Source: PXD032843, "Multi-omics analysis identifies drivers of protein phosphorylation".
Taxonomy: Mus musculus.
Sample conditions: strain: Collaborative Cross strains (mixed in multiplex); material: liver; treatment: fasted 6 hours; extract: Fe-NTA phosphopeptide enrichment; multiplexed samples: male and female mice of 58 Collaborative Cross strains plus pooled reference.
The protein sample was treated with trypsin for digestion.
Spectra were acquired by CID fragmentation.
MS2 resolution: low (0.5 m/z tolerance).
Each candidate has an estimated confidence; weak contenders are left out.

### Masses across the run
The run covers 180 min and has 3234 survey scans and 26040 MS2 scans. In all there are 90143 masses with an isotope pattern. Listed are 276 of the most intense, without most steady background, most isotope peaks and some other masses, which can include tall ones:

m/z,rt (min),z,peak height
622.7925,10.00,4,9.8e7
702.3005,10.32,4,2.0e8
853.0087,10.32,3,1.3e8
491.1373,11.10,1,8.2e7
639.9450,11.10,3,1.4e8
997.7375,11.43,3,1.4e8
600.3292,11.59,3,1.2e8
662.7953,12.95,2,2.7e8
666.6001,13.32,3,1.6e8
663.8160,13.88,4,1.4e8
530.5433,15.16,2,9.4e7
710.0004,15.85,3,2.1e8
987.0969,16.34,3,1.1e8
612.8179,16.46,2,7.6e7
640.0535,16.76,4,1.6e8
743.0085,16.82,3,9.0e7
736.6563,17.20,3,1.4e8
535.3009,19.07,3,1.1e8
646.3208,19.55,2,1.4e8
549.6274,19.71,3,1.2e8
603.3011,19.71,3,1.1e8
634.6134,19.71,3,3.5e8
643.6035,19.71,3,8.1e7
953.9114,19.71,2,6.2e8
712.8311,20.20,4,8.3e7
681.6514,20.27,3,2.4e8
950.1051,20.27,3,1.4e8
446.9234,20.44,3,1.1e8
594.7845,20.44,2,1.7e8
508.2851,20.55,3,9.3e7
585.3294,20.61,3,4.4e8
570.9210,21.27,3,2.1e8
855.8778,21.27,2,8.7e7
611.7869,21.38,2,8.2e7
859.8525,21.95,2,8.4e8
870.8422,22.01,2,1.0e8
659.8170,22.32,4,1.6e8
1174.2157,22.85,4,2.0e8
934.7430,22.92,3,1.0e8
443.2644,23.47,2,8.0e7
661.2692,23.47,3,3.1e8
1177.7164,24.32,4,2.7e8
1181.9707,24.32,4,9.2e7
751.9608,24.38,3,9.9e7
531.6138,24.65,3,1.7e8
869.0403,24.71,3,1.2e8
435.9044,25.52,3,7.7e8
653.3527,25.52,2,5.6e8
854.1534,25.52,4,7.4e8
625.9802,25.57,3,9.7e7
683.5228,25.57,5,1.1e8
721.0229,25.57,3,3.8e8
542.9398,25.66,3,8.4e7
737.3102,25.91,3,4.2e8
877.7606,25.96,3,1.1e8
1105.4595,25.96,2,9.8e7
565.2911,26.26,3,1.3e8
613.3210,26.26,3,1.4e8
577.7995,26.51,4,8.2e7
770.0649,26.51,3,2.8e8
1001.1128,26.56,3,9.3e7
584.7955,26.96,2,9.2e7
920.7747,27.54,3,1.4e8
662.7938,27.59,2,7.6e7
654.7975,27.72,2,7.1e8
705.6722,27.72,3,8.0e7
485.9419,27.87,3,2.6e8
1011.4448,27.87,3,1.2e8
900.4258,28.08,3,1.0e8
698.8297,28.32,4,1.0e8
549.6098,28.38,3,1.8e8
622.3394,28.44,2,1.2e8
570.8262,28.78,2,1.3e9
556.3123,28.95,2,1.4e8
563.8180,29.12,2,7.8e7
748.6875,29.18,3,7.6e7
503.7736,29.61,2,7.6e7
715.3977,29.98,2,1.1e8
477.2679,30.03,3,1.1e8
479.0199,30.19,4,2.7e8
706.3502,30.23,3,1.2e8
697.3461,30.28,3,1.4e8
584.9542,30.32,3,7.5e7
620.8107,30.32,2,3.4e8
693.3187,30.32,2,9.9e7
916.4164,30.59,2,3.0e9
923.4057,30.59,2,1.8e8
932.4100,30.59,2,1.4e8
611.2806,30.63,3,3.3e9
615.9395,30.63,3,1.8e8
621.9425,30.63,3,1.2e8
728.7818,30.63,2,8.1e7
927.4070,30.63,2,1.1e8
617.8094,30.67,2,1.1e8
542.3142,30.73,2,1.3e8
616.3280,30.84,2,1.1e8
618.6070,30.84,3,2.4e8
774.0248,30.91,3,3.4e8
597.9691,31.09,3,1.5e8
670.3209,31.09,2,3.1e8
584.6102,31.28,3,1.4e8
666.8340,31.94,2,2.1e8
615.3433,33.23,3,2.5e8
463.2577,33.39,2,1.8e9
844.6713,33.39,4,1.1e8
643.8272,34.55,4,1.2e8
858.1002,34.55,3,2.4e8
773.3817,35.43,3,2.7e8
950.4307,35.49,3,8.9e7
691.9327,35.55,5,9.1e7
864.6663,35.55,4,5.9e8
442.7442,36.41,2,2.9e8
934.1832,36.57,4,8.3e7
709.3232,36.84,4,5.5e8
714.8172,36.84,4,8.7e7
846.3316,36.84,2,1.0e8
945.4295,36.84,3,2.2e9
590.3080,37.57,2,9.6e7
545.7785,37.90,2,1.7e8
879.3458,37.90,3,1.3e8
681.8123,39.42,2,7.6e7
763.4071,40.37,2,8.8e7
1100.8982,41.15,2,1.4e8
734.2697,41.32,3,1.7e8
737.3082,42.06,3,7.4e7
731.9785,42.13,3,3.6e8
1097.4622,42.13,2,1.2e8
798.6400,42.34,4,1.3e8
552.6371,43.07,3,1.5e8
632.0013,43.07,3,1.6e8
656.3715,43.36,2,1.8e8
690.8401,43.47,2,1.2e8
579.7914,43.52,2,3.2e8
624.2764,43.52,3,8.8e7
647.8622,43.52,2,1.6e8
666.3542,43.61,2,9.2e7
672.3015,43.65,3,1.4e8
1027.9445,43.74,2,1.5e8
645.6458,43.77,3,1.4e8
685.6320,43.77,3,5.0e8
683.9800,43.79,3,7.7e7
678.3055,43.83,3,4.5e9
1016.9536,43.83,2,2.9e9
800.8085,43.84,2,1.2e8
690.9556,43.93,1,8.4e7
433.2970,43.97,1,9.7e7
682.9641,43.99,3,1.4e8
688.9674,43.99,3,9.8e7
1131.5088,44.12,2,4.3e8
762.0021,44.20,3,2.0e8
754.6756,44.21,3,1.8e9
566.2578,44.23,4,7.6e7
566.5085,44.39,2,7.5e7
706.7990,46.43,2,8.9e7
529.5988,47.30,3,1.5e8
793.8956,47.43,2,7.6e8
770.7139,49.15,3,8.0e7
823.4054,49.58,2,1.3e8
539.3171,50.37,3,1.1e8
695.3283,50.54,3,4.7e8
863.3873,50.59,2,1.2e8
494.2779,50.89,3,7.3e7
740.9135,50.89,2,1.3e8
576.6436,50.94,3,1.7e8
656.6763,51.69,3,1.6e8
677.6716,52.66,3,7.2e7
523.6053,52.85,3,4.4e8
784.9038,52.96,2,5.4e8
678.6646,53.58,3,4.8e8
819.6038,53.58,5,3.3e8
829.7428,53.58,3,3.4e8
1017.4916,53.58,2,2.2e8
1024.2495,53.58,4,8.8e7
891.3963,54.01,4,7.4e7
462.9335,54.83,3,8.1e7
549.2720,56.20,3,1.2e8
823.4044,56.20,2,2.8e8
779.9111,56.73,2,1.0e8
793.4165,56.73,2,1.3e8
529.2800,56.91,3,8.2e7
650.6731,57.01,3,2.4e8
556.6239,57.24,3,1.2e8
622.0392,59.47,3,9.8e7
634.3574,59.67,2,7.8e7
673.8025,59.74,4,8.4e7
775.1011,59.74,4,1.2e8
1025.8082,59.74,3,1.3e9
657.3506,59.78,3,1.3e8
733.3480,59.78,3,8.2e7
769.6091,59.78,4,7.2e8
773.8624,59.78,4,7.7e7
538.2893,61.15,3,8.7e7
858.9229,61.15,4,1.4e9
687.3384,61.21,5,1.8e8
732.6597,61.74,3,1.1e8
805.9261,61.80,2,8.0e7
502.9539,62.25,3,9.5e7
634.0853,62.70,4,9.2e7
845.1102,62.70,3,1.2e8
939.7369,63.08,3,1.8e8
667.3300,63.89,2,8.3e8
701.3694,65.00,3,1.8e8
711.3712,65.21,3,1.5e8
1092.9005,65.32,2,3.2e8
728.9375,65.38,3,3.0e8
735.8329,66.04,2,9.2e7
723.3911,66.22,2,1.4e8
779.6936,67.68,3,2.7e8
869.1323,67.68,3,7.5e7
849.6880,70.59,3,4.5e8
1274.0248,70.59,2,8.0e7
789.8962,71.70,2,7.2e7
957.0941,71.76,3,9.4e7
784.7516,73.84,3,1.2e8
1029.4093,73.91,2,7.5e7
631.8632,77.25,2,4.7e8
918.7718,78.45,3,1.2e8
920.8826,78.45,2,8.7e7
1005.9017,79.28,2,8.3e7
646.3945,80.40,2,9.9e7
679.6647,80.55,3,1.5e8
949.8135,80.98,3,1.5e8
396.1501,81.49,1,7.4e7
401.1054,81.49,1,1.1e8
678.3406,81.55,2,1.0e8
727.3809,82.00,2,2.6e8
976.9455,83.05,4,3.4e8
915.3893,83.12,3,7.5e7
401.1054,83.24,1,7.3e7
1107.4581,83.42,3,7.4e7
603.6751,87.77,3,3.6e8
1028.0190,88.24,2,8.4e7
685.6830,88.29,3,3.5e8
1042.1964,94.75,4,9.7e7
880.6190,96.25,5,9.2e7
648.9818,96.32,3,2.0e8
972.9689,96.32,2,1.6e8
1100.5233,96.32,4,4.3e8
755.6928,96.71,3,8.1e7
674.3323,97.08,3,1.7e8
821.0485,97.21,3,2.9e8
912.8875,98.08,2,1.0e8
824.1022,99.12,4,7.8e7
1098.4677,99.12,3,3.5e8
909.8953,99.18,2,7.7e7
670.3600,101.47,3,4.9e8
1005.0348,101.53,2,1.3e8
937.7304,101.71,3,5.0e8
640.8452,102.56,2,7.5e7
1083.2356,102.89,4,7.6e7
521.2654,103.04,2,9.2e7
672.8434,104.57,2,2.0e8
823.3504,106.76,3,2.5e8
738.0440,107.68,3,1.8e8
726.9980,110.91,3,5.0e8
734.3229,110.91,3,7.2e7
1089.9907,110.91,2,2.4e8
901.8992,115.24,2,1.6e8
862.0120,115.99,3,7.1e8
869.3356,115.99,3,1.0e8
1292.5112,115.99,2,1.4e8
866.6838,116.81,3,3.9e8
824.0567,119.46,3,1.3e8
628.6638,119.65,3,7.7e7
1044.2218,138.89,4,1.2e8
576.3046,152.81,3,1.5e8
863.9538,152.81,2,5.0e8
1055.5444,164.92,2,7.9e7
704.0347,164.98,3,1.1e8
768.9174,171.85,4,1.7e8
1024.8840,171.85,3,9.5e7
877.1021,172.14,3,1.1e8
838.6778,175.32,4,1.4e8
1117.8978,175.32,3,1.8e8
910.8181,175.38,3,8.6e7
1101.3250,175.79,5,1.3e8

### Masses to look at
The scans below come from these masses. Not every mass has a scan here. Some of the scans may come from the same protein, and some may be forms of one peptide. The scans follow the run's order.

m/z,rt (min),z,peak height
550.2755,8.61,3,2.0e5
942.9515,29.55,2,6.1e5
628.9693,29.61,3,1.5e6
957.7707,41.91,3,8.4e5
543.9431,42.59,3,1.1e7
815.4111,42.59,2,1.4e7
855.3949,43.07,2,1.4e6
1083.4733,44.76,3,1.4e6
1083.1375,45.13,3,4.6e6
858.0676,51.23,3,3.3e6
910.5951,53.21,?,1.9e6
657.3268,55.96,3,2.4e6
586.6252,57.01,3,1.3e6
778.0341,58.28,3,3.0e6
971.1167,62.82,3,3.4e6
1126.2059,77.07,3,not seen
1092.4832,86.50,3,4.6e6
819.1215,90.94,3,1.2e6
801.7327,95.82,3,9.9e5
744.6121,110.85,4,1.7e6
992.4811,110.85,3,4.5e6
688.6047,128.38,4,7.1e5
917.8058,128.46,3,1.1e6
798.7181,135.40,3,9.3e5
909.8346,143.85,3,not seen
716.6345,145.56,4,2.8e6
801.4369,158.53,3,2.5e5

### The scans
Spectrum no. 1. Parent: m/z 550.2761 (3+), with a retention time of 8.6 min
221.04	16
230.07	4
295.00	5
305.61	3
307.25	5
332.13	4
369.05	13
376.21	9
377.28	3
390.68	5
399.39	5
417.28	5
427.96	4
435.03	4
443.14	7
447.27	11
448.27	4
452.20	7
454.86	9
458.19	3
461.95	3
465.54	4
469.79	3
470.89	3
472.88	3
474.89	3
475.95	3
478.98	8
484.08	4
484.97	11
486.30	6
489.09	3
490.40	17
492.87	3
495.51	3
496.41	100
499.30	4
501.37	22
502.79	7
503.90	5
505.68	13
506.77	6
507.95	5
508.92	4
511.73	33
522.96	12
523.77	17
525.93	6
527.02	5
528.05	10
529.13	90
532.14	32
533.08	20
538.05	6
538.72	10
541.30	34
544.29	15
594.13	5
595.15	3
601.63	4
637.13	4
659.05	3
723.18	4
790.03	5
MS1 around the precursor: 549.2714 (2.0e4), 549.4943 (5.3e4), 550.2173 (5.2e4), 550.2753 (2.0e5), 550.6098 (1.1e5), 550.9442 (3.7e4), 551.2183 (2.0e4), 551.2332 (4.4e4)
Putative peptide: [TMT6plex]-RGS[Phospho]TSQEM[Oxidation]AK[TMT6plex]
Chance of being right: 65%
Could also be: [TMT6plex]-RGST[Phospho]SQEM[Oxidation]AK[TMT6plex] 25%
From: Biorientation of chromosomes in cell division protein 1-like 1 (Bod1l, E9Q6J5)
Annotated peaks (top candidate):
544.29	precursor-H2O+++
447.27	y2+
528.05	b7++
454.86	b6-H2O++
376.21	y1+
443.14	b2+
307.25	b4-H3PO4++
448.27	y2+ iso1
377.28	y1+ iso1

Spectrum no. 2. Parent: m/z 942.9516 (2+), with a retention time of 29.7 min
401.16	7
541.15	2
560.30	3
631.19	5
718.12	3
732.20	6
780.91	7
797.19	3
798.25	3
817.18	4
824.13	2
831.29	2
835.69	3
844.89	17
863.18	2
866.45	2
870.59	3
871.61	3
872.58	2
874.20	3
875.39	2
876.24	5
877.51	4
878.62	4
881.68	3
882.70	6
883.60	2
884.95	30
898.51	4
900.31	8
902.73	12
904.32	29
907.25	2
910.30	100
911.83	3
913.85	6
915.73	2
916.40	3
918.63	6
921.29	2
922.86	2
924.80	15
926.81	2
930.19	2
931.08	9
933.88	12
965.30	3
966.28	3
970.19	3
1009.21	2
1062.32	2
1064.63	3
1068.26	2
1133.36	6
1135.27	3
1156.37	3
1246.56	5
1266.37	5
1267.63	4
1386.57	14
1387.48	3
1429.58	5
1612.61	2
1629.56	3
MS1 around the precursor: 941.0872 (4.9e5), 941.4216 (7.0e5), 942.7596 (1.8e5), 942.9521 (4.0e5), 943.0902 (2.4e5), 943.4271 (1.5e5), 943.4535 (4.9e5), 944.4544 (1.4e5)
Putative peptide: [TMT6plex]-QSGESVSSAALGT[Phospho]PER
Chance of being right: 99%
From: Transcription factor SOX-5 (Sox5, P35710)
Annotated peaks:
904.32	b7+
1386.57	b13-H3PO4+
933.88	precursor-H2O++
401.16	y3+
1133.36	b10+
1246.56	b11+
1429.58	y15-H3PO4+
876.24	y8-H2O+
631.19	b4+
817.18	b6+
1387.48	b13-H3PO4+ iso1
718.12	b5+
1062.32	b9+
541.15	y5-H3PO4+
1612.61	b15-H3PO4+

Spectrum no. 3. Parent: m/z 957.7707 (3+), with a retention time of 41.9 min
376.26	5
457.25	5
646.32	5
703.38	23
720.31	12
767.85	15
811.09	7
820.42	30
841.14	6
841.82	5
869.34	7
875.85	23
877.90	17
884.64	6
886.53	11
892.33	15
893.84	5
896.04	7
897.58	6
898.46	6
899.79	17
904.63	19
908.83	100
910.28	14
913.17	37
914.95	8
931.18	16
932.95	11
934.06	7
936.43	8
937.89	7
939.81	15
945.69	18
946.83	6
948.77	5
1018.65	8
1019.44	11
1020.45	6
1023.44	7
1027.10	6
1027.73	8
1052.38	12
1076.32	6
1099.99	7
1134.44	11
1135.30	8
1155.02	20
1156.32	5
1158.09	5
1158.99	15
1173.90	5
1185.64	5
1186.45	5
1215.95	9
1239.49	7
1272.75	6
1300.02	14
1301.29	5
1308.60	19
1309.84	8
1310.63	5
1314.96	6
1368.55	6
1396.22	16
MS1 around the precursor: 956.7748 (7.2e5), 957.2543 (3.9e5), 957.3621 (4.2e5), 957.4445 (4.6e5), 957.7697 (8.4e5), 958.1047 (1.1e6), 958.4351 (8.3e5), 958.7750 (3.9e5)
Putative peptide: [TMT6plex]-TNSSTGLEDRDEFS[Phospho]SSEGTGEK[TMT6plex]
Chance of being right: 85%
Could also be: [TMT6plex]-TNSSTGLEDRDEFSS[Phospho]SEGTGEK[TMT6plex] 10%
From: Biorientation of chromosomes in cell division protein 1-like 1 (Bod1l, E9Q6J5)
Annotated peaks (top candidate):
820.42	y13-H3PO4++
875.85	b14-H3PO4++
703.38	b11++ or y5-NH3+
877.90	y14-H3PO4++
767.85	b12++
720.31	y5+ or b5+
1134.44	b9+
1019.44	b8+
1027.73	b17-H3PO4++ or y17-H3PO4++
936.43	y7+
1023.44	y8+
869.34	y13++
1368.55	y11-H3PO4+
1020.45	b8+ iso1
376.26	y1+

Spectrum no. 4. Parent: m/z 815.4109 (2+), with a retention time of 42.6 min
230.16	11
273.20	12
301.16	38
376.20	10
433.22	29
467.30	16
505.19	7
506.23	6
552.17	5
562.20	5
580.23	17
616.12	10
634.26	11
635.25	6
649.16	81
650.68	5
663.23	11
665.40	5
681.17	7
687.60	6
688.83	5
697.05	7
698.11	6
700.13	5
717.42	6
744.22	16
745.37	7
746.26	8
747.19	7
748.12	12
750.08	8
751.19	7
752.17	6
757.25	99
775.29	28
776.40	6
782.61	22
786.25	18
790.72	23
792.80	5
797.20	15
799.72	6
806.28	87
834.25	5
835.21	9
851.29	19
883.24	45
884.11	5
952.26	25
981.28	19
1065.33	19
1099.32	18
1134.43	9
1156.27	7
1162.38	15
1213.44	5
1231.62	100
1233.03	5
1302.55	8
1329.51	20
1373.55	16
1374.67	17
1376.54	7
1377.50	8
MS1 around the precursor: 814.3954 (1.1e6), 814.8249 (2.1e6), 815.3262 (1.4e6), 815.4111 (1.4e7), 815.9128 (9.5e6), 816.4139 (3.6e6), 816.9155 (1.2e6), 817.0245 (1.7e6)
Putative peptide: [TMT6plex]-APS[Phospho]LTSDSEGK[TMT6plex]
Chance of being right: 99%
From: Protein transport protein Sec16A (Sec16a, E9QAT4)
Annotated peaks:
1231.62	y10-H3PO4+
806.28	precursor-H2O++
649.16	y4+
883.24	b7-H3PO4+
301.16	b1+
433.22	y2+
952.26	y7+
1329.51	y10+
981.28	b7+
851.29	y6+
1065.33	y8+
1099.32	b9-H3PO4+
580.23	b4-H3PO4+
467.30	b3-H3PO4+
273.20	a1+
376.20	y1+
1134.43	y9-H3PO4+
746.26	y5-H2O+
681.17	b5-H3PO4+
1156.27	b10-H3PO4+
884.11	b7-H3PO4+ iso1
834.25	y6-NH3+
665.40	y10++
562.20	y3+

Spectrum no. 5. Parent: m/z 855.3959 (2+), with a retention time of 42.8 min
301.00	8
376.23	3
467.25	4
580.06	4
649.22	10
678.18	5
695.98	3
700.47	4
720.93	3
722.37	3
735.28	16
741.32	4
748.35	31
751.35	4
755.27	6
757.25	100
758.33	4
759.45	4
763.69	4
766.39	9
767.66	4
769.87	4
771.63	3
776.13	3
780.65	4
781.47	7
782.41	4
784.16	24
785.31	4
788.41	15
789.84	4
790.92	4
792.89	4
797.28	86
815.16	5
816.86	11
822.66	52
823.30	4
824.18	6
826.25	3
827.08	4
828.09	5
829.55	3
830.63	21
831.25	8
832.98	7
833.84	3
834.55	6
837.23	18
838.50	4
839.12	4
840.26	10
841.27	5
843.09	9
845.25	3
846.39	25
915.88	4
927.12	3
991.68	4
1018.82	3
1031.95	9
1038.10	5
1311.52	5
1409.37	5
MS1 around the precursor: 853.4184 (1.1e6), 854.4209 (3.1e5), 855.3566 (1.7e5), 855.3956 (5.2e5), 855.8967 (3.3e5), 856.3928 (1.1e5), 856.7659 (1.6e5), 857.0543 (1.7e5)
Compared with scan 4, this peptide measures about 79.97 Da heavier. Shared peaks include scan 4's b1+, y1+ and y4+. Shifted by that mass: that scan's y10+ to 1409.37.
Putative peptide: [TMT6plex]-APS[Phospho]LTS[Phospho]DSEGK[TMT6plex]
Chance of being right: 65%
Could also be: [TMT6plex]-APS[Phospho]LTSDS[Phospho]EGK[TMT6plex] 15%; [TMT6plex]-APS[Phospho]LT[Phospho]SDSEGK[TMT6plex] 10%
From: Protein transport protein Sec16A (Sec16a, E9QAT4)
Annotated peaks (top candidate):
846.39	precursor-H2O++
649.22	y4+
301.00	b1+
1409.37	y10+
678.18	b4+
1311.52	y10-H3PO4+
580.06	b4-H3PO4+
467.25	b3-H3PO4+
376.23	y1+

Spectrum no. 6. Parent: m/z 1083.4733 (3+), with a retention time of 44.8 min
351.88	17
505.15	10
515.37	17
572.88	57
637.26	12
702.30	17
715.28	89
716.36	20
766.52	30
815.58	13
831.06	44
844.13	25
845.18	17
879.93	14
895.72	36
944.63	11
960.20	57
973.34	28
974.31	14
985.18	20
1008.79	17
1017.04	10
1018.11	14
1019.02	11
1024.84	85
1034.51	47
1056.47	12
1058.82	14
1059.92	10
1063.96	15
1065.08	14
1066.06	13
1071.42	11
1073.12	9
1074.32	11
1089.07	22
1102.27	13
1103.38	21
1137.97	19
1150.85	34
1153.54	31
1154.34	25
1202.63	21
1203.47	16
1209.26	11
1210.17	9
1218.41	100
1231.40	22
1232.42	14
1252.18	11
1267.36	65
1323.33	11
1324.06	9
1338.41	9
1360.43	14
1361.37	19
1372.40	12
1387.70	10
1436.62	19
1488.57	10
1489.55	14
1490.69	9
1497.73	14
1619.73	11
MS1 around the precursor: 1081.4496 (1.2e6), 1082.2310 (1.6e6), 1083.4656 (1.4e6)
Putative peptide: [TMT6plex]-K[TMT6plex]DEES[Phospho]DEEEEEEEEEEPLGATTR isolated at M+1
Chance of being right: 99%
From: Biorientation of chromosomes in cell division protein 1-like 1 (Bod1l, E9Q6J5)
Annotated peaks:
1218.41	b16-H3PO4++
715.28	y7+
1024.84	b13-H3PO4++
1267.36	b16++
572.88	b6-H3PO4++
960.20	b4+ or b12-H3PO4++
831.06	b3+ or b10-H3PO4++
895.72	b11-H3PO4++
1153.54	b15-H3PO4++
973.34	y9+
844.13	y8+
1089.07	b14-H3PO4++
1231.40	y11+
1202.63	b15++
716.36	y7+ iso1
1137.97	b14++
845.18	y8+ iso1
702.30	b2+
515.37	b5-H3PO4++
1008.79	b12++
879.93	b10++
1232.42	y11+ iso1
1489.55	y13+
974.31	y9+ iso1
1360.43	y12+
1102.27	y10+
637.26	b7-H3PO4++
1372.40	b18++
944.63	b11++
1209.26	y20++
505.15	y5+
1073.12	b13++
1490.69	y13+ iso1

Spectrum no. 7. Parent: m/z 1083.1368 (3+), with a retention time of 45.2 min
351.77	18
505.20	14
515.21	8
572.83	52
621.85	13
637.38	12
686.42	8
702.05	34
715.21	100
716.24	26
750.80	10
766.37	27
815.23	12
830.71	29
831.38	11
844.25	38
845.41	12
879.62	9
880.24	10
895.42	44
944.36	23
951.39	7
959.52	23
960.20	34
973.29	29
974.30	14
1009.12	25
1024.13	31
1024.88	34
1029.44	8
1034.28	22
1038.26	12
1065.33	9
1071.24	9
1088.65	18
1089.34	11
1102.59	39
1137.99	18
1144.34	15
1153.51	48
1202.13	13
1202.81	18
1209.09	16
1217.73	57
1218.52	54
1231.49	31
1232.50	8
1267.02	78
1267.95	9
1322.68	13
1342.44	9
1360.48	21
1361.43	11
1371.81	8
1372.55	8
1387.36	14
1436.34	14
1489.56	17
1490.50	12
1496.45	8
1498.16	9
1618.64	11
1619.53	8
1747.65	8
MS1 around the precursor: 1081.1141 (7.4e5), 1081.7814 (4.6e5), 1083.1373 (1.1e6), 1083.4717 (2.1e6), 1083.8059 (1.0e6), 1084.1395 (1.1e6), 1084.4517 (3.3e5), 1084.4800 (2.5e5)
Putative peptide: [TMT6plex]-K[TMT6plex]DEES[Phospho]DEEEEEEEEEEPLGATTR
Chance of being right: 99%
From: Biorientation of chromosomes in cell division protein 1-like 1 (Bod1l, E9Q6J5)
Annotated peaks:
715.21	y7+
1267.02	b16++
1217.73	b16-H3PO4++
572.83	b6-H3PO4++
1153.51	b15-H3PO4++
895.42	b11-H3PO4++
1102.59	y10+
844.25	y8+
702.05	b2+ or b8-H3PO4++
1024.88	b13-H3PO4++
960.20	b4+ or b12-H3PO4++
1231.49	y11+
830.71	b10-H3PO4++
973.29	y9+
766.37	b9-H3PO4++
716.24	y7+ iso1
1009.12	b12++
944.36	b11++
1360.48	y12+
351.77	b2++
1088.65	b14-H3PO4++
1202.81	b15++
1137.99	b14++
1489.56	y13+
1209.09	y20++
1144.34	y19++ or b6-H3PO4+
1387.36	b20-H3PO4++
1436.34	b20++
505.20	y5+
974.30	y9+ iso1
621.85	b6++
637.38	b7-H3PO4++
815.23	b9++
845.41	y8+ iso1
1490.50	y13+ iso1
1618.64	y14+
831.38	b3+
1361.43	y12+ iso1
750.80	b8++
879.62	b10++
1342.44	y12-H2O+
515.21	b5-H3PO4++
1747.65	y15+
1029.44	b5-H3PO4+
1371.81	b18++
1232.50	y11+ iso1
1619.53	y14+ iso1
686.42	b7++

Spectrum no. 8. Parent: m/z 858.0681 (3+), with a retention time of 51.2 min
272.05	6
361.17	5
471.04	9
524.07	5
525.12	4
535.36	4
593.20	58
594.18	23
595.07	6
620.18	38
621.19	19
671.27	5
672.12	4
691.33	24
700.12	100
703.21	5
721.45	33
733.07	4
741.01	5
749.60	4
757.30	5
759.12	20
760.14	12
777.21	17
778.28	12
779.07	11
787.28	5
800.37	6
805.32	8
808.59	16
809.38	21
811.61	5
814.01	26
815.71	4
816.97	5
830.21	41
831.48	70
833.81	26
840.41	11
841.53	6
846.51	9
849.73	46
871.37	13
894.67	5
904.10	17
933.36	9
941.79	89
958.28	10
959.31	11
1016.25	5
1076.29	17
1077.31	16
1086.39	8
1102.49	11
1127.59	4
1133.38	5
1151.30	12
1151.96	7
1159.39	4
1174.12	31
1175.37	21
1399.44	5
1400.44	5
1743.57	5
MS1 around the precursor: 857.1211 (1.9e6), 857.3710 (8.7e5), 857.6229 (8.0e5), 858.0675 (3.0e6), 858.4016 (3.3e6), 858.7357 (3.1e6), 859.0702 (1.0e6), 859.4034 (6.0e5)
Putative peptide: [TMT6plex]-MYS[Phospho]PSPSDGPASQQPLPNHPR
Chance of being right: 80%
Could also be: [TMT6plex]-MYSPS[Phospho]PSDGPASQQPLPNHPR 20%
From: Protein transport protein Sec16A (Sec16a, E9QAT4)
Annotated peaks (top candidate):
700.12	b11++ or y13++
941.79	y18++
593.20	b3-H3PO4+
849.73	y16++
830.21	y7+
620.18	y5+
1174.12	b8+
594.18	b3-H3PO4+ iso1
759.12	b13-H3PO4++
621.19	y5+ iso1
1076.29	b8-H3PO4+
777.21	b5-H3PO4+
871.37	b15-H3PO4++
1151.30	b19++
1102.49	b19-H3PO4++
840.41	y16-H2O++
958.28	y8+
1086.39	y9+
272.05	y2+
1399.44	b11+
524.07	b2+
361.17	b1+
1400.44	b11+ iso1
1133.38	b9-H3PO4+
757.30	y14++
671.27	y12++
733.07	y6+

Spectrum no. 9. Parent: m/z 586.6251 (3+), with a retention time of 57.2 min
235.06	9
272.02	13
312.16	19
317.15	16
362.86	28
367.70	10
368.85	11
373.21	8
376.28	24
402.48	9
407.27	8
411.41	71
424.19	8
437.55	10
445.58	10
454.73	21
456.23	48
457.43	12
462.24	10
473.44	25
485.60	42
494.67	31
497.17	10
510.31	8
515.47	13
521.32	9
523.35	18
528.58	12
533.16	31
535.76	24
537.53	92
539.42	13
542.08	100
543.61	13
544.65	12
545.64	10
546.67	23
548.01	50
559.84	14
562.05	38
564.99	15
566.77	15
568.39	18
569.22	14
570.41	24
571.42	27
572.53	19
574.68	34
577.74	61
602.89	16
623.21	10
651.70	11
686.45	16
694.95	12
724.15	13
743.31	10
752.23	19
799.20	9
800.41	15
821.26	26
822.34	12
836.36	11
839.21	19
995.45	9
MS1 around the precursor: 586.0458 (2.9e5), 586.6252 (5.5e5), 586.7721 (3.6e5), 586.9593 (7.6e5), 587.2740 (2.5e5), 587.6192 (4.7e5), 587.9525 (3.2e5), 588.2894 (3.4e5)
Putative peptide: [TMT6plex]-SPASPTS[Phospho]PHMPALR
Chance of being right: 85%
Could also be: [TMT6plex]-SPASPT[Phospho]SPHMPALR 10%
From: Transcription factor SOX-5 (Sox5, P35710)
Annotated peaks (top candidate):
537.53	b9-H3PO4++
411.41	y7++
456.23	y4+
494.67	y8++
570.41	y5-NH3+
317.15	b1+
602.89	b10-H3PO4++

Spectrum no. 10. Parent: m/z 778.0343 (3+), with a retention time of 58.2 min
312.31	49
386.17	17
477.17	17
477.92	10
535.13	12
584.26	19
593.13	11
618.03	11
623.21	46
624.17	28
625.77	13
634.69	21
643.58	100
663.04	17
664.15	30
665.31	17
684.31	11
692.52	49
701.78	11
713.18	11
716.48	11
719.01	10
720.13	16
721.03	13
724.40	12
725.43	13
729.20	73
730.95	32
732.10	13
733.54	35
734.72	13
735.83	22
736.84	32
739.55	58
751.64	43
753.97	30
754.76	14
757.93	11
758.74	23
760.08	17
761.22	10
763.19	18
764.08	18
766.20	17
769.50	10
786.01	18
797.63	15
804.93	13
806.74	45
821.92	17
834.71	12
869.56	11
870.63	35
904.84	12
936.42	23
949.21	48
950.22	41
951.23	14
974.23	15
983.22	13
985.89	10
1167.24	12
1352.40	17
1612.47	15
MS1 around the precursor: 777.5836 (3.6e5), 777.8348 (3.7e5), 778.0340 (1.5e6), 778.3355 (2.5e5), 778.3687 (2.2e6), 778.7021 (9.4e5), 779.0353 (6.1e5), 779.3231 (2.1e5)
Putative peptide: [TMT6plex]-RPAS[Phospho]PYGETDGEVAMVTSR
Chance of being right: 98%
From: Transcription factor SOX-5 (Sox5, P35710)
Annotated peaks:
643.58	b10-H3PO4++
692.52	b10++
312.31	b4-H3PO4++
949.21	y9+
623.21	b4-H3PO4+
806.74	y15++
870.63	b14++
736.84	b12-H3PO4++
664.15	y6+
634.69	b9++
584.26	b8++
763.19	y7+
786.01	b13-H3PO4++
386.17	b1+
665.31	y6+ iso1
974.23	y18++
625.77	b9-H2O++
1167.24	b8+
535.13	b8-H3PO4++
834.71	b13++
757.93	y14++
593.13	y5+
985.89	b16++

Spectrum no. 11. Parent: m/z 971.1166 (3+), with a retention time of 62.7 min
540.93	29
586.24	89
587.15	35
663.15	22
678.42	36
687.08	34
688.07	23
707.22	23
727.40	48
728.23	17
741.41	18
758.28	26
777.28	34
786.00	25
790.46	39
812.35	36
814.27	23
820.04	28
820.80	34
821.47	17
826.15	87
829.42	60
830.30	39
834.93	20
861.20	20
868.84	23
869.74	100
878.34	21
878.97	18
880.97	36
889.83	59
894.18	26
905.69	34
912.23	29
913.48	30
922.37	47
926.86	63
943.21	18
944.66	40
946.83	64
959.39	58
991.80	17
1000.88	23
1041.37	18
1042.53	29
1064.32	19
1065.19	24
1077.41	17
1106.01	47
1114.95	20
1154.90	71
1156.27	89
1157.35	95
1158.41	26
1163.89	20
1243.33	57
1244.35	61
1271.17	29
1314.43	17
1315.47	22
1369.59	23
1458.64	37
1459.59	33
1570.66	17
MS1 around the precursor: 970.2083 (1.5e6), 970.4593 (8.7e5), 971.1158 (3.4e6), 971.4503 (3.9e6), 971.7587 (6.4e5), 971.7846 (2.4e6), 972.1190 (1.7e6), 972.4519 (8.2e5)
Putative peptide: [TMT6plex]-TSS[Phospho]VVEEHFQGSASPTEAATPAAGDR
Chance of being right: 45%
Could also be: [TMT6plex]-TS[Phospho]SVVEEHFQGSASPTEAATPAAGDR 40%; [TMT6plex]-T[Phospho]SSVVEEHFQGSASPTEAATPAAGDR 15%
From: Zinc finger ZZ-type and EF-hand domain-containing protein 1 (Zzef1, Q5SSH7)
Annotated peaks (top candidate):
586.24	y6+
926.86	b15++
829.42	y9+
727.40	b10++
830.30	y9+ iso1
1458.64	y16+
678.42	b10-H3PO4++
587.15	y6+ iso1
1459.59	y16+ iso1
912.23	b6+
540.93	b8-H3PO4++
758.28	y8+
786.00	b13-H3PO4++
1065.19	y21++
1000.88	y20++
1369.59	b25++
878.34	b14++ or b15-H3PO4++
1114.95	y22++ or b20-H3PO4++
861.20	y25+++
834.93	b13++
1163.89	y23++ or b20++
1041.37	b7+ or y11-H2O+
1077.41	b18++
1570.66	b13-H3PO4+

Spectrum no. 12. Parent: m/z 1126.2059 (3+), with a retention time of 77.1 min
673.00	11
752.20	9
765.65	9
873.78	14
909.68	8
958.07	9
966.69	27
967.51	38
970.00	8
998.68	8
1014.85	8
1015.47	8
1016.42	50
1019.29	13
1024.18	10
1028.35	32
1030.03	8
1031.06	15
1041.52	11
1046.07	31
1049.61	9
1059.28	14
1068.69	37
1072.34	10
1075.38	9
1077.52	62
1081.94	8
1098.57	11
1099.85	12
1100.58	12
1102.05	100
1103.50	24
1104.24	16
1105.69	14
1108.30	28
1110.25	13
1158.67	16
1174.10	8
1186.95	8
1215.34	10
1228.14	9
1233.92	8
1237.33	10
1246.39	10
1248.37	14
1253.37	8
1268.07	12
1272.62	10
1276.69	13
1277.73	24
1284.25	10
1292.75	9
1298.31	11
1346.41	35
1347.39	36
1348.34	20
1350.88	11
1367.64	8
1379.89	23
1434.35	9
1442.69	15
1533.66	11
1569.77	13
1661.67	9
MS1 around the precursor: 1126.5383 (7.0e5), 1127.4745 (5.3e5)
Putative peptide: [TMT6plex]-K[TMT6plex]GS[Phospho]TEALSGC[Carbamidomethyl]SVEADPEEVEEEEK[TMT6plex]
Chance of being right: 15%
Could also be: [TMT6plex]-K[TMT6plex]GSTEALS[Phospho]GC[Carbamidomethyl]SVEADPEEVEEEEK[TMT6plex] 10%; [TMT6plex]-K[TMT6plex]GSTEALSGC[Carbamidomethyl]S[Phospho]VEADPEEVEEEEK[TMT6plex] 10%; [TMT6plex]-K[TMT6plex]GST[Phospho]EALSGC[Carbamidomethyl]SVEADPEEVEEEEK[TMT6plex] 5%
From: Biorientation of chromosomes in cell division protein 1-like 1 (Bod1l, E9Q6J5), if the peptide is right
Annotated peaks (top candidate):
1016.42	b15++
1346.41	y9+
1103.50	y7-NH3+
1041.52	b5+
1661.67	y12+
765.65	b10++
909.68	b14-H3PO4++
1015.47	b16-H3PO4++

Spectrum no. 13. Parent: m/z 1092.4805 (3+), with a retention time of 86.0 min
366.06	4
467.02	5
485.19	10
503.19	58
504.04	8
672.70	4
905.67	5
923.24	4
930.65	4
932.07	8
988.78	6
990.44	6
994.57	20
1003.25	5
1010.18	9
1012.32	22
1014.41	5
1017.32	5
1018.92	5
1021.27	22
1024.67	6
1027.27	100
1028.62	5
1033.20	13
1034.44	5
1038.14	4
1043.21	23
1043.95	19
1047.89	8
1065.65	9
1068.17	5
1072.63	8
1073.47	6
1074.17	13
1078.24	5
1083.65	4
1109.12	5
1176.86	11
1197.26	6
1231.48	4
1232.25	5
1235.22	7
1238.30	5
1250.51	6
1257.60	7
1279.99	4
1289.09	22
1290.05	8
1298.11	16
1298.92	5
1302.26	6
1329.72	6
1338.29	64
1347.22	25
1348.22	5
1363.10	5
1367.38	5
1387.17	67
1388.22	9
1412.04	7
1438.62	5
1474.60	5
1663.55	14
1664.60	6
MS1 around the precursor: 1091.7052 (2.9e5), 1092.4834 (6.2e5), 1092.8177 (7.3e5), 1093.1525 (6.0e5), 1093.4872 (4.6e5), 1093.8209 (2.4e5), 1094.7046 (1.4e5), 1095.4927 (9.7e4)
Putative peptide: [TMT6plex]-GS[Phospho]PVRHSPPELSQEEFGES[Phospho]FADPGSSR
Chance of being right: 40%
Could also be: [TMT6plex]-GSPVRHS[Phospho]PPELSQEEFGES[Phospho]FADPGSSR 35%
From: Protein transport protein Sec16A (Sec16a, E9QAT4), if the peptide is right
Annotated peaks (top candidate):
1387.17	b22++
1338.29	b22-H3PO4++
503.19	y5+
1012.32	b7-H2O+
1043.95	b16++
485.19	y5-H2O+
504.04	y5+ iso1
1072.63	b17++
1329.72	b21++
1003.25	y9+
467.02	b7-H3PO4++

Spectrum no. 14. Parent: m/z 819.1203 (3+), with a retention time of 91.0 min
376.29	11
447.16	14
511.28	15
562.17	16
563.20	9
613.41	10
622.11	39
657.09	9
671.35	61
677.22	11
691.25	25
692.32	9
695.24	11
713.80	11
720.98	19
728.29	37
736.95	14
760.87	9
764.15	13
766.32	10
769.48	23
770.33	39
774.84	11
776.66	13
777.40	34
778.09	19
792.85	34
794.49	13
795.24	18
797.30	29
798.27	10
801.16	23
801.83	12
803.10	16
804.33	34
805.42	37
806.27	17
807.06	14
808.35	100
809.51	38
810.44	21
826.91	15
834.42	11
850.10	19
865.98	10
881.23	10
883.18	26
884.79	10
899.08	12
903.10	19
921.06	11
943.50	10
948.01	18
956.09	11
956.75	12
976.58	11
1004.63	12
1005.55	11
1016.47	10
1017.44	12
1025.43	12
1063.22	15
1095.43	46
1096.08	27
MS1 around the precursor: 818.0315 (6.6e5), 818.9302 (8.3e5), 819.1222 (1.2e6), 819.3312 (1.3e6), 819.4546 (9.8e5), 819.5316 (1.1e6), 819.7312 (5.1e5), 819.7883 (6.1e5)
Putative peptide: [TMT6plex]-K[TMT6plex]QSQS[Phospho]QDVLVLEDAK[TMT6plex]
Chance of being right: 65%
Could also be: [TMT6plex]-K[TMT6plex]QS[Phospho]QSQDVLVLEDAK[TMT6plex] 25%
From: Canalicular multispecific organic anion transporter cMOAT (Q9JIH8)
Annotated peaks (top candidate):
622.11	b7-H3PO4++
728.29	b9-H3PO4++
804.33	y5+
777.40	b10-H3PO4++ or b9++
883.18	b11++
691.25	y4+
562.17	y3+
447.16	y2+
956.09	b13-H3PO4++
376.29	y1+
1016.47	y7+
613.41	b6++
692.32	y4+ iso1

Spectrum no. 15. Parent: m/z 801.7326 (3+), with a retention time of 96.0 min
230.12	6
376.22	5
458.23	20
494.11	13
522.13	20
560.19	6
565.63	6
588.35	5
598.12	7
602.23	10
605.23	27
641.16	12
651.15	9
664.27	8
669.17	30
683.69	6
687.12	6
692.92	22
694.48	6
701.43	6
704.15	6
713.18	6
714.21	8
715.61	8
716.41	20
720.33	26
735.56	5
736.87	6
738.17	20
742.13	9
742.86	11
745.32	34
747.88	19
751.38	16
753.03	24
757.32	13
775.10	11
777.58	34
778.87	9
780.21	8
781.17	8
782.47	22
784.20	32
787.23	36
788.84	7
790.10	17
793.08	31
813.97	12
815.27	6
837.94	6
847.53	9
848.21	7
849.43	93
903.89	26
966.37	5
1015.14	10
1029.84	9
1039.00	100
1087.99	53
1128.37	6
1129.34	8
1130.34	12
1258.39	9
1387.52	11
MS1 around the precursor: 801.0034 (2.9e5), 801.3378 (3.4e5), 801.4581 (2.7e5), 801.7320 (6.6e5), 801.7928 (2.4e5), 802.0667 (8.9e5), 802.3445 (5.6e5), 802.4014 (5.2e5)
Putative peptide: none found

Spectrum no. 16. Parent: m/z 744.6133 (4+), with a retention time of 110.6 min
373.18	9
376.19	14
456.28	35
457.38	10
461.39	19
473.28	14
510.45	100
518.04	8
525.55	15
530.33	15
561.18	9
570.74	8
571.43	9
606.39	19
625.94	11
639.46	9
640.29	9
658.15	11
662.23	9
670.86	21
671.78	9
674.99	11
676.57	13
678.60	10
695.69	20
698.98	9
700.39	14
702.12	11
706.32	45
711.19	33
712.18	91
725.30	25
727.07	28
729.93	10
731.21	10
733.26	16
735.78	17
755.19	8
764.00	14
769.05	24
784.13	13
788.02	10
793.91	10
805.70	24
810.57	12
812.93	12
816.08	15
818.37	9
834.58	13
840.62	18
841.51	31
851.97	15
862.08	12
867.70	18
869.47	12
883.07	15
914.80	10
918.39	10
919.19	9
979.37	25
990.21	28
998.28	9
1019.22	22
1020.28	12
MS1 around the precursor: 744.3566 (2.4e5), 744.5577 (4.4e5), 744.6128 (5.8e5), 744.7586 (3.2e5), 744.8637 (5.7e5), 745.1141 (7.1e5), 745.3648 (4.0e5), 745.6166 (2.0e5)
Putative peptide: [TMT6plex]-LLPSSGPC[Carbamidomethyl]VAEVSTAEEPS[Phospho]PPSTPTR
Chance of being right: 95%
From: Zinc finger ZZ-type and EF-hand domain-containing protein 1 (Zzef1, Q5SSH7)
Annotated peaks:
510.45	y9++
456.28	b2+
725.30	y13++
1019.22	y9+
764.00	b13++
1020.28	y9+ iso1
658.15	y6+
457.38	b2+ iso1
918.39	y17++
818.37	y15++
561.18	y5+
640.29	b4+
373.18	y3+
755.19	y7+

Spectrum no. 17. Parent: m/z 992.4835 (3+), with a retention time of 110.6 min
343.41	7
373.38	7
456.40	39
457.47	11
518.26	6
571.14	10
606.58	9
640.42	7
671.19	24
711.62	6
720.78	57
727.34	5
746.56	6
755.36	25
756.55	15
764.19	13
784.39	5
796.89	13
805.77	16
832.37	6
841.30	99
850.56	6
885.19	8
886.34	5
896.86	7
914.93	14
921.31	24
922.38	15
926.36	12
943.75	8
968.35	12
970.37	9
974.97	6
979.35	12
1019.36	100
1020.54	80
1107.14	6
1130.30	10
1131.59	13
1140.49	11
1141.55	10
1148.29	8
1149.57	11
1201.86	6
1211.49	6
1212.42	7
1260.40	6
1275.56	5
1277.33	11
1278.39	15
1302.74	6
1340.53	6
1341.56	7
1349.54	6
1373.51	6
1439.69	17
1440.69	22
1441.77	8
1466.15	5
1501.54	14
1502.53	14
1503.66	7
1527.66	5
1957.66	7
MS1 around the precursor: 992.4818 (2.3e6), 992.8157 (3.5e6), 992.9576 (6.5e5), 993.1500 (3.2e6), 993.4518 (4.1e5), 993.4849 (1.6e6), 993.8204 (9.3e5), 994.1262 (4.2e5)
The same neutral mass as scan 16, in a different charge state and at about the same time. The peaks in common include that scan's b2+, b4+, b13++, y7+ and y9+.
Putative peptide: [TMT6plex]-LLPSSGPC[Carbamidomethyl]VAEVSTAEEPS[Phospho]PPSTPTR
Chance of being right: 95%
From: Zinc finger ZZ-type and EF-hand domain-containing protein 1 (Zzef1, Q5SSH7)
Annotated peaks:
1019.36	y9+
841.30	b15-H2O++
1020.54	y9+ iso1
720.78	b12++
456.40	b2+
755.36	y7+
921.31	y9-H3PO4+
1439.69	b12+
922.38	y8+
756.55	y7+ iso1
914.93	b16++
764.19	b13++
968.35	y18++
979.35	b17++
1140.49	b9+
457.47	b2+ iso1
1141.55	b9+ iso1
1341.56	b24-H2O++
640.42	b4+
1340.53	b11+
727.34	b5+
784.39	b6+

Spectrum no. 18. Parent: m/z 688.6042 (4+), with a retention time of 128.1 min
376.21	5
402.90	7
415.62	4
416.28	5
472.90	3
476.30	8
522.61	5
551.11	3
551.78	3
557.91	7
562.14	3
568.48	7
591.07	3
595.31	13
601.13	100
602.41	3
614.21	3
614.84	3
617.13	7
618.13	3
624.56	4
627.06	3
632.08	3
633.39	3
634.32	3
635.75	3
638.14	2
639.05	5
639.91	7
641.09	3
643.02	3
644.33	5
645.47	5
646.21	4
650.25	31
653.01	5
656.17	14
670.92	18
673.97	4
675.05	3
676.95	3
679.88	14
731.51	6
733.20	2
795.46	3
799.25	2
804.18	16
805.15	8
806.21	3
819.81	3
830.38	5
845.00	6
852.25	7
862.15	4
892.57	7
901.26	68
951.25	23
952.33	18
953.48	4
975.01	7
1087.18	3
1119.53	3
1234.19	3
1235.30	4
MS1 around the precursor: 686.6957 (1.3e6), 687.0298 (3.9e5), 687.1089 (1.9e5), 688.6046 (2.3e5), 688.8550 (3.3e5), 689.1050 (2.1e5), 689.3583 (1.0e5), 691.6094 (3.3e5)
Putative peptide: [TMT6plex]-ATC[Carbamidomethyl]ELFPNQSFLASGSS[Phospho]IRK[TMT6plex]
Chance of being right: 45%
Could also be: [TMT6plex]-ATC[Carbamidomethyl]ELFPNQSFLAS[Phospho]GSSIRK[TMT6plex] 25%; [TMT6plex]-ATC[Carbamidomethyl]ELFPNQSFLASGS[Phospho]SIRK[TMT6plex] 25%
From: Septin-10 (Septin10, Q8C650)
Annotated peaks (top candidate):
601.13	y14+++
901.26	y14++
650.25	y15+++
951.25	b6+
595.31	y14-H2O+++ or y14-NH3+++
476.30	b6++
731.51	y11++
639.05	y10-H3PO4++
376.21	y1+
562.14	b3+

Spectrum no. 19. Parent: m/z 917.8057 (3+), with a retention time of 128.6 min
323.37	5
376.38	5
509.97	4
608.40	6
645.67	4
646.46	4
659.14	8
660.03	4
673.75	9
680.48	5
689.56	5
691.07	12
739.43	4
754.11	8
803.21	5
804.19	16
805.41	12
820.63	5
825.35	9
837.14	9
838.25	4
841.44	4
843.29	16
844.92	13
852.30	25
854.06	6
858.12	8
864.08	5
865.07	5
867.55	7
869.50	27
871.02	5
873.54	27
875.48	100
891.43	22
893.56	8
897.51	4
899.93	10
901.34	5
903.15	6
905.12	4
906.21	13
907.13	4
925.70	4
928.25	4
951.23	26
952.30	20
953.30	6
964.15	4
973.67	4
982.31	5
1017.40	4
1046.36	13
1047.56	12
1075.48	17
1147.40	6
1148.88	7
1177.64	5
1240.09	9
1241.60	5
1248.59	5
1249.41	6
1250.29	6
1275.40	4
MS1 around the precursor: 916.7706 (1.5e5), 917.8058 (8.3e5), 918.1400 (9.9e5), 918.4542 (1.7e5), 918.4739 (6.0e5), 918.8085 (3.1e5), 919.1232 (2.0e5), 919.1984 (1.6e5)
Putative peptide: [TMT6plex]-ATC[Carbamidomethyl]ELFPNQSFLASGSS[Phospho]IRK[TMT6plex]
Chance of being right: 35%
Could also be: [TMT6plex]-ATC[Carbamidomethyl]ELFPNQSFLASGS[Phospho]SIRK[TMT6plex] 20%; [TMT6plex]-ATC[Carbamidomethyl]ELFPNQS[Phospho]FLASGSSIRK[TMT6plex] 15%; [TMT6plex]-ATC[Carbamidomethyl]ELFPNQSFLAS[Phospho]GSSIRK[TMT6plex] 15%
From: Septin-10 (Septin10, Q8C650)
Annotated peaks (top candidate):
951.23	b6+
852.30	y13++
952.30	b6+ iso1
804.19	b5+
843.29	y13-H2O++
1046.36	y17-H3PO4++
691.07	b4+
803.21	y13-H3PO4++

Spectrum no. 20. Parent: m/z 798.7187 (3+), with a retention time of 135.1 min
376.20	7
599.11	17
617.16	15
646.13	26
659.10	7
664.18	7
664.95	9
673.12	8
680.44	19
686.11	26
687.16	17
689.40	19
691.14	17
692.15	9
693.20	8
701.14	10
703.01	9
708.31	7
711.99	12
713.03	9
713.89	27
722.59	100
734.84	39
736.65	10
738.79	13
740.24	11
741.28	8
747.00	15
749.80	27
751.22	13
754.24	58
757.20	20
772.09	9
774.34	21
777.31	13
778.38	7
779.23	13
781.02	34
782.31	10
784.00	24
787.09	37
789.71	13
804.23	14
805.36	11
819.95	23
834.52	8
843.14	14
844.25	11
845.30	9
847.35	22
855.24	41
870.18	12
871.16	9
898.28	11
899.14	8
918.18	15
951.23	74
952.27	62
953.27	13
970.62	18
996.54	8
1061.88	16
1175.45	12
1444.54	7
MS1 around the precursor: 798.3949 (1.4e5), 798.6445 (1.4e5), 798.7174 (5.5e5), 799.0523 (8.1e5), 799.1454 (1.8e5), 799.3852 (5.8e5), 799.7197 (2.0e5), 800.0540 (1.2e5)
Putative peptide: [TMT6plex]-ATC[Carbamidomethyl]ELFPNQSFLASGSS[Phospho]IR
Chance of being right: 65%
Could also be: [TMT6plex]-ATC[Carbamidomethyl]ELFPNQSFLASGS[Phospho]SIR 30%
From: Septin-10 (Septin10, Q8C650)
Annotated peaks (top candidate):
722.59	y13++
951.23	b6+
754.24	b11-H2O++
855.24	b13++
646.13	b9++
686.11	y6+
757.20	y7+
689.40	b10++
970.62	b16++
599.11	y5+
691.14	b4+
1061.88	b18-H3PO4++
617.16	y11++
804.23	b5+
870.18	y8+
898.28	b14++
692.15	b4+ iso1
659.10	y7-H3PO4+

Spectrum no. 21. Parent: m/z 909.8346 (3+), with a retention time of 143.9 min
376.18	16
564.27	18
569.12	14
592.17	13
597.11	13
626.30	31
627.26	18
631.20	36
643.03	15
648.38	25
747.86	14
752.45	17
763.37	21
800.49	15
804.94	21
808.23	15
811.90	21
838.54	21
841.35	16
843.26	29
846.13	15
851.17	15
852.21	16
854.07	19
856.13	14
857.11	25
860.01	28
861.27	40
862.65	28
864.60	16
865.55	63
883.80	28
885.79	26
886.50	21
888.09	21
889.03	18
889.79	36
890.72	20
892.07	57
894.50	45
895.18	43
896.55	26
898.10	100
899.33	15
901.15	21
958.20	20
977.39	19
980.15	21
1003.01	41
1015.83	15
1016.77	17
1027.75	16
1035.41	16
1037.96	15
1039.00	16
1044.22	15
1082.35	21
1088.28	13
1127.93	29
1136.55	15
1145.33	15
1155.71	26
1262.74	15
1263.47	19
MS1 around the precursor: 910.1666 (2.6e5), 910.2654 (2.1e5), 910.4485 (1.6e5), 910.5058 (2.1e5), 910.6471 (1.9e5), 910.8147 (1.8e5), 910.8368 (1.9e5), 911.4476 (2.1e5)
Putative peptide: [TMT6plex]-LLGLPQGNLGAAVS[Phospho]PTSIHTDK[TMT6plex]
Chance of being right: 90%
Could also be: [TMT6plex]-LLGLPQGNLGAAVSPTS[Phospho]IHTDK[TMT6plex] 5%
From: Transcription factor SOX-5 (Sox5, P35710)
Annotated peaks (top candidate):
894.50	b17-H3PO4++
1003.01	y17++
626.30	b4+
376.18	y1+
800.49	b15-H3PO4++
1136.55	y20++
851.17	b16-H3PO4++
592.17	y3+

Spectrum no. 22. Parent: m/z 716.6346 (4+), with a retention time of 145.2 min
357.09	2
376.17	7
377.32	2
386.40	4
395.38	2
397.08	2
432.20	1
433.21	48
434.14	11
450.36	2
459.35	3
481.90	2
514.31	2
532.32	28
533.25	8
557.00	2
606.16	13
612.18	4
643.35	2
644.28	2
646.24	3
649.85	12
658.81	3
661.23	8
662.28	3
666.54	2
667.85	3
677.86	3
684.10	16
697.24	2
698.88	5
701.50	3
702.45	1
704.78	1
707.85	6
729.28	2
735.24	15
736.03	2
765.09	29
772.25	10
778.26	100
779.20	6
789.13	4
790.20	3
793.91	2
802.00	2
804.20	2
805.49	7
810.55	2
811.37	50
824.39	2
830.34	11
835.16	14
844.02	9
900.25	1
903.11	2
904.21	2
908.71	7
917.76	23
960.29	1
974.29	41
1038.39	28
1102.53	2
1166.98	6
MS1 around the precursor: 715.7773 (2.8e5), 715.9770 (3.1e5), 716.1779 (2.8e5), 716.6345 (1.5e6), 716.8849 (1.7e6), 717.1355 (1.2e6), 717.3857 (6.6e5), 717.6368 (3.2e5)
Putative peptide: [TMT6plex]-S[Phospho]PPGSARPQELVGTFIQQEVGK[TMT6plex]
Chance of being right: 90%
Could also be: [TMT6plex]-SPPGS[Phospho]ARPQELVGTFIQQEVGK[TMT6plex] 10%
From: Protein transport protein Sec16A (Sec16a, E9QAT4)
Annotated peaks (top candidate):
778.26	a6+
433.21	y2+
974.29	b16++
765.09	b12++
1038.39	b17++
532.32	y3+
917.76	b15++
735.24	b5+
835.16	b14-H2O++ or b14-NH3++
434.14	y2+ iso1
844.02	b14++
661.23	y4+
533.25	y3+ iso1
376.17	y1+
662.28	y4+ iso1
658.81	b10++
666.54	b11-H3PO4++
643.35	y4-H2O+
377.32	y1+ iso1
903.11	y14++
397.08	b1+

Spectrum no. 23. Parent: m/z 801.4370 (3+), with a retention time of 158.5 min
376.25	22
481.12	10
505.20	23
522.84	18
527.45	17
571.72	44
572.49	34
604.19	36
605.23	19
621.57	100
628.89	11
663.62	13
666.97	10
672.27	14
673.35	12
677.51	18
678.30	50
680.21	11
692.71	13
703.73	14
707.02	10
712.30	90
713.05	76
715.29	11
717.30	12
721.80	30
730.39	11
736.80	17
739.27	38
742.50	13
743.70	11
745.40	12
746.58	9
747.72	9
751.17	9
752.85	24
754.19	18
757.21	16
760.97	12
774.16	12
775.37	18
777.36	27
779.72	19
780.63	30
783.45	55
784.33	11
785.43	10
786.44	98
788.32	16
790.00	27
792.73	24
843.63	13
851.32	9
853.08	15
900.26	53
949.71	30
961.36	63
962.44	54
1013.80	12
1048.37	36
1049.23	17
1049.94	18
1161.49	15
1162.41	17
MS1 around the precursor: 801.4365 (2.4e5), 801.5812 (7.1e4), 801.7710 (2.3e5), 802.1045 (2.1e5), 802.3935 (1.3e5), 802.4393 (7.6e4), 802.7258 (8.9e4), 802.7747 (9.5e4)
Putative peptide: [TMT6plex]-RASSC[Carbamidomethyl]S[Phospho]LAVISPFLVEK[TMT6plex]
Chance of being right: 60%
Could also be: [TMT6plex]-RASS[Phospho]C[Carbamidomethyl]SLAVISPFLVEK[TMT6plex] 25%; [TMT6plex]-RAS[Phospho]SC[Carbamidomethyl]SLAVISPFLVEK[TMT6plex] 15%
From: Receptor-interacting serine/threonine-protein kinase 2 (Ripk2, P58801)
Annotated peaks (top candidate):
621.57	b9++
712.30	b11-H2O++
961.36	y6+
900.26	b14++ or b15-H3PO4++
678.30	b10++
571.72	b8++
604.19	y3+
1048.37	y7+
721.80	b11++
949.71	b15++
505.20	y2+
376.25	y1+
522.84	b8-H3PO4++
1049.23	y7+ iso1
1161.49	y8+
672.27	b11-H3PO4++
843.63	b13++
1013.80	b16++
717.30	y4+
628.89	b10-H3PO4++

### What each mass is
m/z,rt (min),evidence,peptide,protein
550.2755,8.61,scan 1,[TMT6plex]-RGS[Phospho]TSQEM[Oxidation]AK[TMT6plex] (site uncertain),Bod1l
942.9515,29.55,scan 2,[TMT6plex]-QSGESVSSAALGT[Phospho]PER,Sox5
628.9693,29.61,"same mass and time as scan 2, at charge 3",[TMT6plex]-QSGESVSSAALGT[Phospho]PER,Sox5
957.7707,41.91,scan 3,[TMT6plex]-TNSSTGLEDRDEFS[Phospho]SSEGTGEK[TMT6plex] (site uncertain),Bod1l
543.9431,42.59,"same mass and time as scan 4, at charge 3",[TMT6plex]-APS[Phospho]LTSDSEGK[TMT6plex],Sec16a
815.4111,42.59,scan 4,[TMT6plex]-APS[Phospho]LTSDSEGK[TMT6plex],Sec16a
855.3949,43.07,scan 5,[TMT6plex]-APS[Phospho]LTS[Phospho]DSEGK[TMT6plex] (site uncertain),Sec16a
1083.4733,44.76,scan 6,[TMT6plex]-K[TMT6plex]DEES[Phospho]DEEEEEEEEEEPLGATTR isolated at M+1,Bod1l
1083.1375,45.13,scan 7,[TMT6plex]-K[TMT6plex]DEES[Phospho]DEEEEEEEEEEPLGATTR,Bod1l
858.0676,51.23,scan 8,[TMT6plex]-MYS[Phospho]PSPSDGPASQQPLPNHPR (site uncertain),Sec16a
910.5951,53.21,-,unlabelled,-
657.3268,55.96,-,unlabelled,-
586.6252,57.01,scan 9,[TMT6plex]-SPASPTS[Phospho]PHMPALR (site uncertain),Sox5
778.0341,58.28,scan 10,[TMT6plex]-RPAS[Phospho]PYGETDGEVAMVTSR,Sox5
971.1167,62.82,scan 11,[TMT6plex]-TSS[Phospho]VVEEHFQGSASPTEAATPAAGDR (site uncertain),Zzef1
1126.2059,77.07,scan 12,[TMT6plex]-K[TMT6plex]GS[Phospho]TEALSGC[Carbamidomethyl]SVEADPEEVEEEEK[TMT6plex] (only a guess),"Bod1l, if the peptide is right"
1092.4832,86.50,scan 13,[TMT6plex]-GS[Phospho]PVRHSPPELSQEEFGES[Phospho]FADPGSSR (only a guess),"Sec16a, if the peptide is right"
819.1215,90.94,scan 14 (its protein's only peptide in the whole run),[TMT6plex]-K[TMT6plex]QSQS[Phospho]QDVLVLEDAK[TMT6plex] (site uncertain),Canalicular multispecific organic anion transporter cMOAT (Q9JIH8) (rests on one peptide)
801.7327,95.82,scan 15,unlabelled,-
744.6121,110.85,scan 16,[TMT6plex]-LLPSSGPC[Carbamidomethyl]VAEVSTAEEPS[Phospho]PPSTPTR,Zzef1
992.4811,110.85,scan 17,[TMT6plex]-LLPSSGPC[Carbamidomethyl]VAEVSTAEEPS[Phospho]PPSTPTR,Zzef1
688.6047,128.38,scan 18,[TMT6plex]-ATC[Carbamidomethyl]ELFPNQSFLASGSS[Phospho]IRK[TMT6plex] (site uncertain),Septin10
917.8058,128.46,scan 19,[TMT6plex]-ATC[Carbamidomethyl]ELFPNQSFLASGSS[Phospho]IRK[TMT6plex] (site uncertain),Septin10
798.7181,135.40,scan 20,[TMT6plex]-ATC[Carbamidomethyl]ELFPNQSFLASGSS[Phospho]IR (site uncertain),Septin10
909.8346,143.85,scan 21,[TMT6plex]-LLGLPQGNLGAAVS[Phospho]PTSIHTDK[TMT6plex] (site uncertain),Sox5
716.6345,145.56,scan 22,[TMT6plex]-S[Phospho]PPGSARPQELVGTFIQQEVGK[TMT6plex] (site uncertain),Sec16a
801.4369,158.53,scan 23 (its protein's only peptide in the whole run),[TMT6plex]-RASSC[Carbamidomethyl]S[Phospho]LAVISPFLVEK[TMT6plex] (site uncertain),Ripk2 (rests on one peptide)

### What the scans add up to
- Scans 1, 3, 6 and 7: 3 peptides of Biorientation of chromosomes in cell division protein 1-like 1 (Bod1l, E9Q6J5). These scans cover residues 1069-1078, 2764-2785 and 2916-2938 of its 3032 residues. Scan 12 may belong here too.
- Scans 2, 9, 10 and 21: 4 peptides of Transcription factor SOX-5 (Sox5, P35710). These scans cover residues 18-36, 119-134, 357-378 and 408-421 of its 763 residues.
- Scans 4, 5, 8 and 22: 3 peptides of Protein transport protein Sec16A (Sec16a, E9QAT4). These scans cover residues 554-575, 1026-1046 and 2099-2109 of its 2357 residues. Scan 13 may belong here too.
- Scans 11, 16 and 17: 2 peptides of Zinc finger ZZ-type and EF-hand domain-containing protein 1 (Zzef1, Q5SSH7). These scans cover residues 1462-1487 and 1497-1522 of its 2924 residues.
- Scans 18, 19 and 20: 2 peptides of Septin-10 (Septin10, Q8C650). These scans cover residues 398-417 of its 452 residues.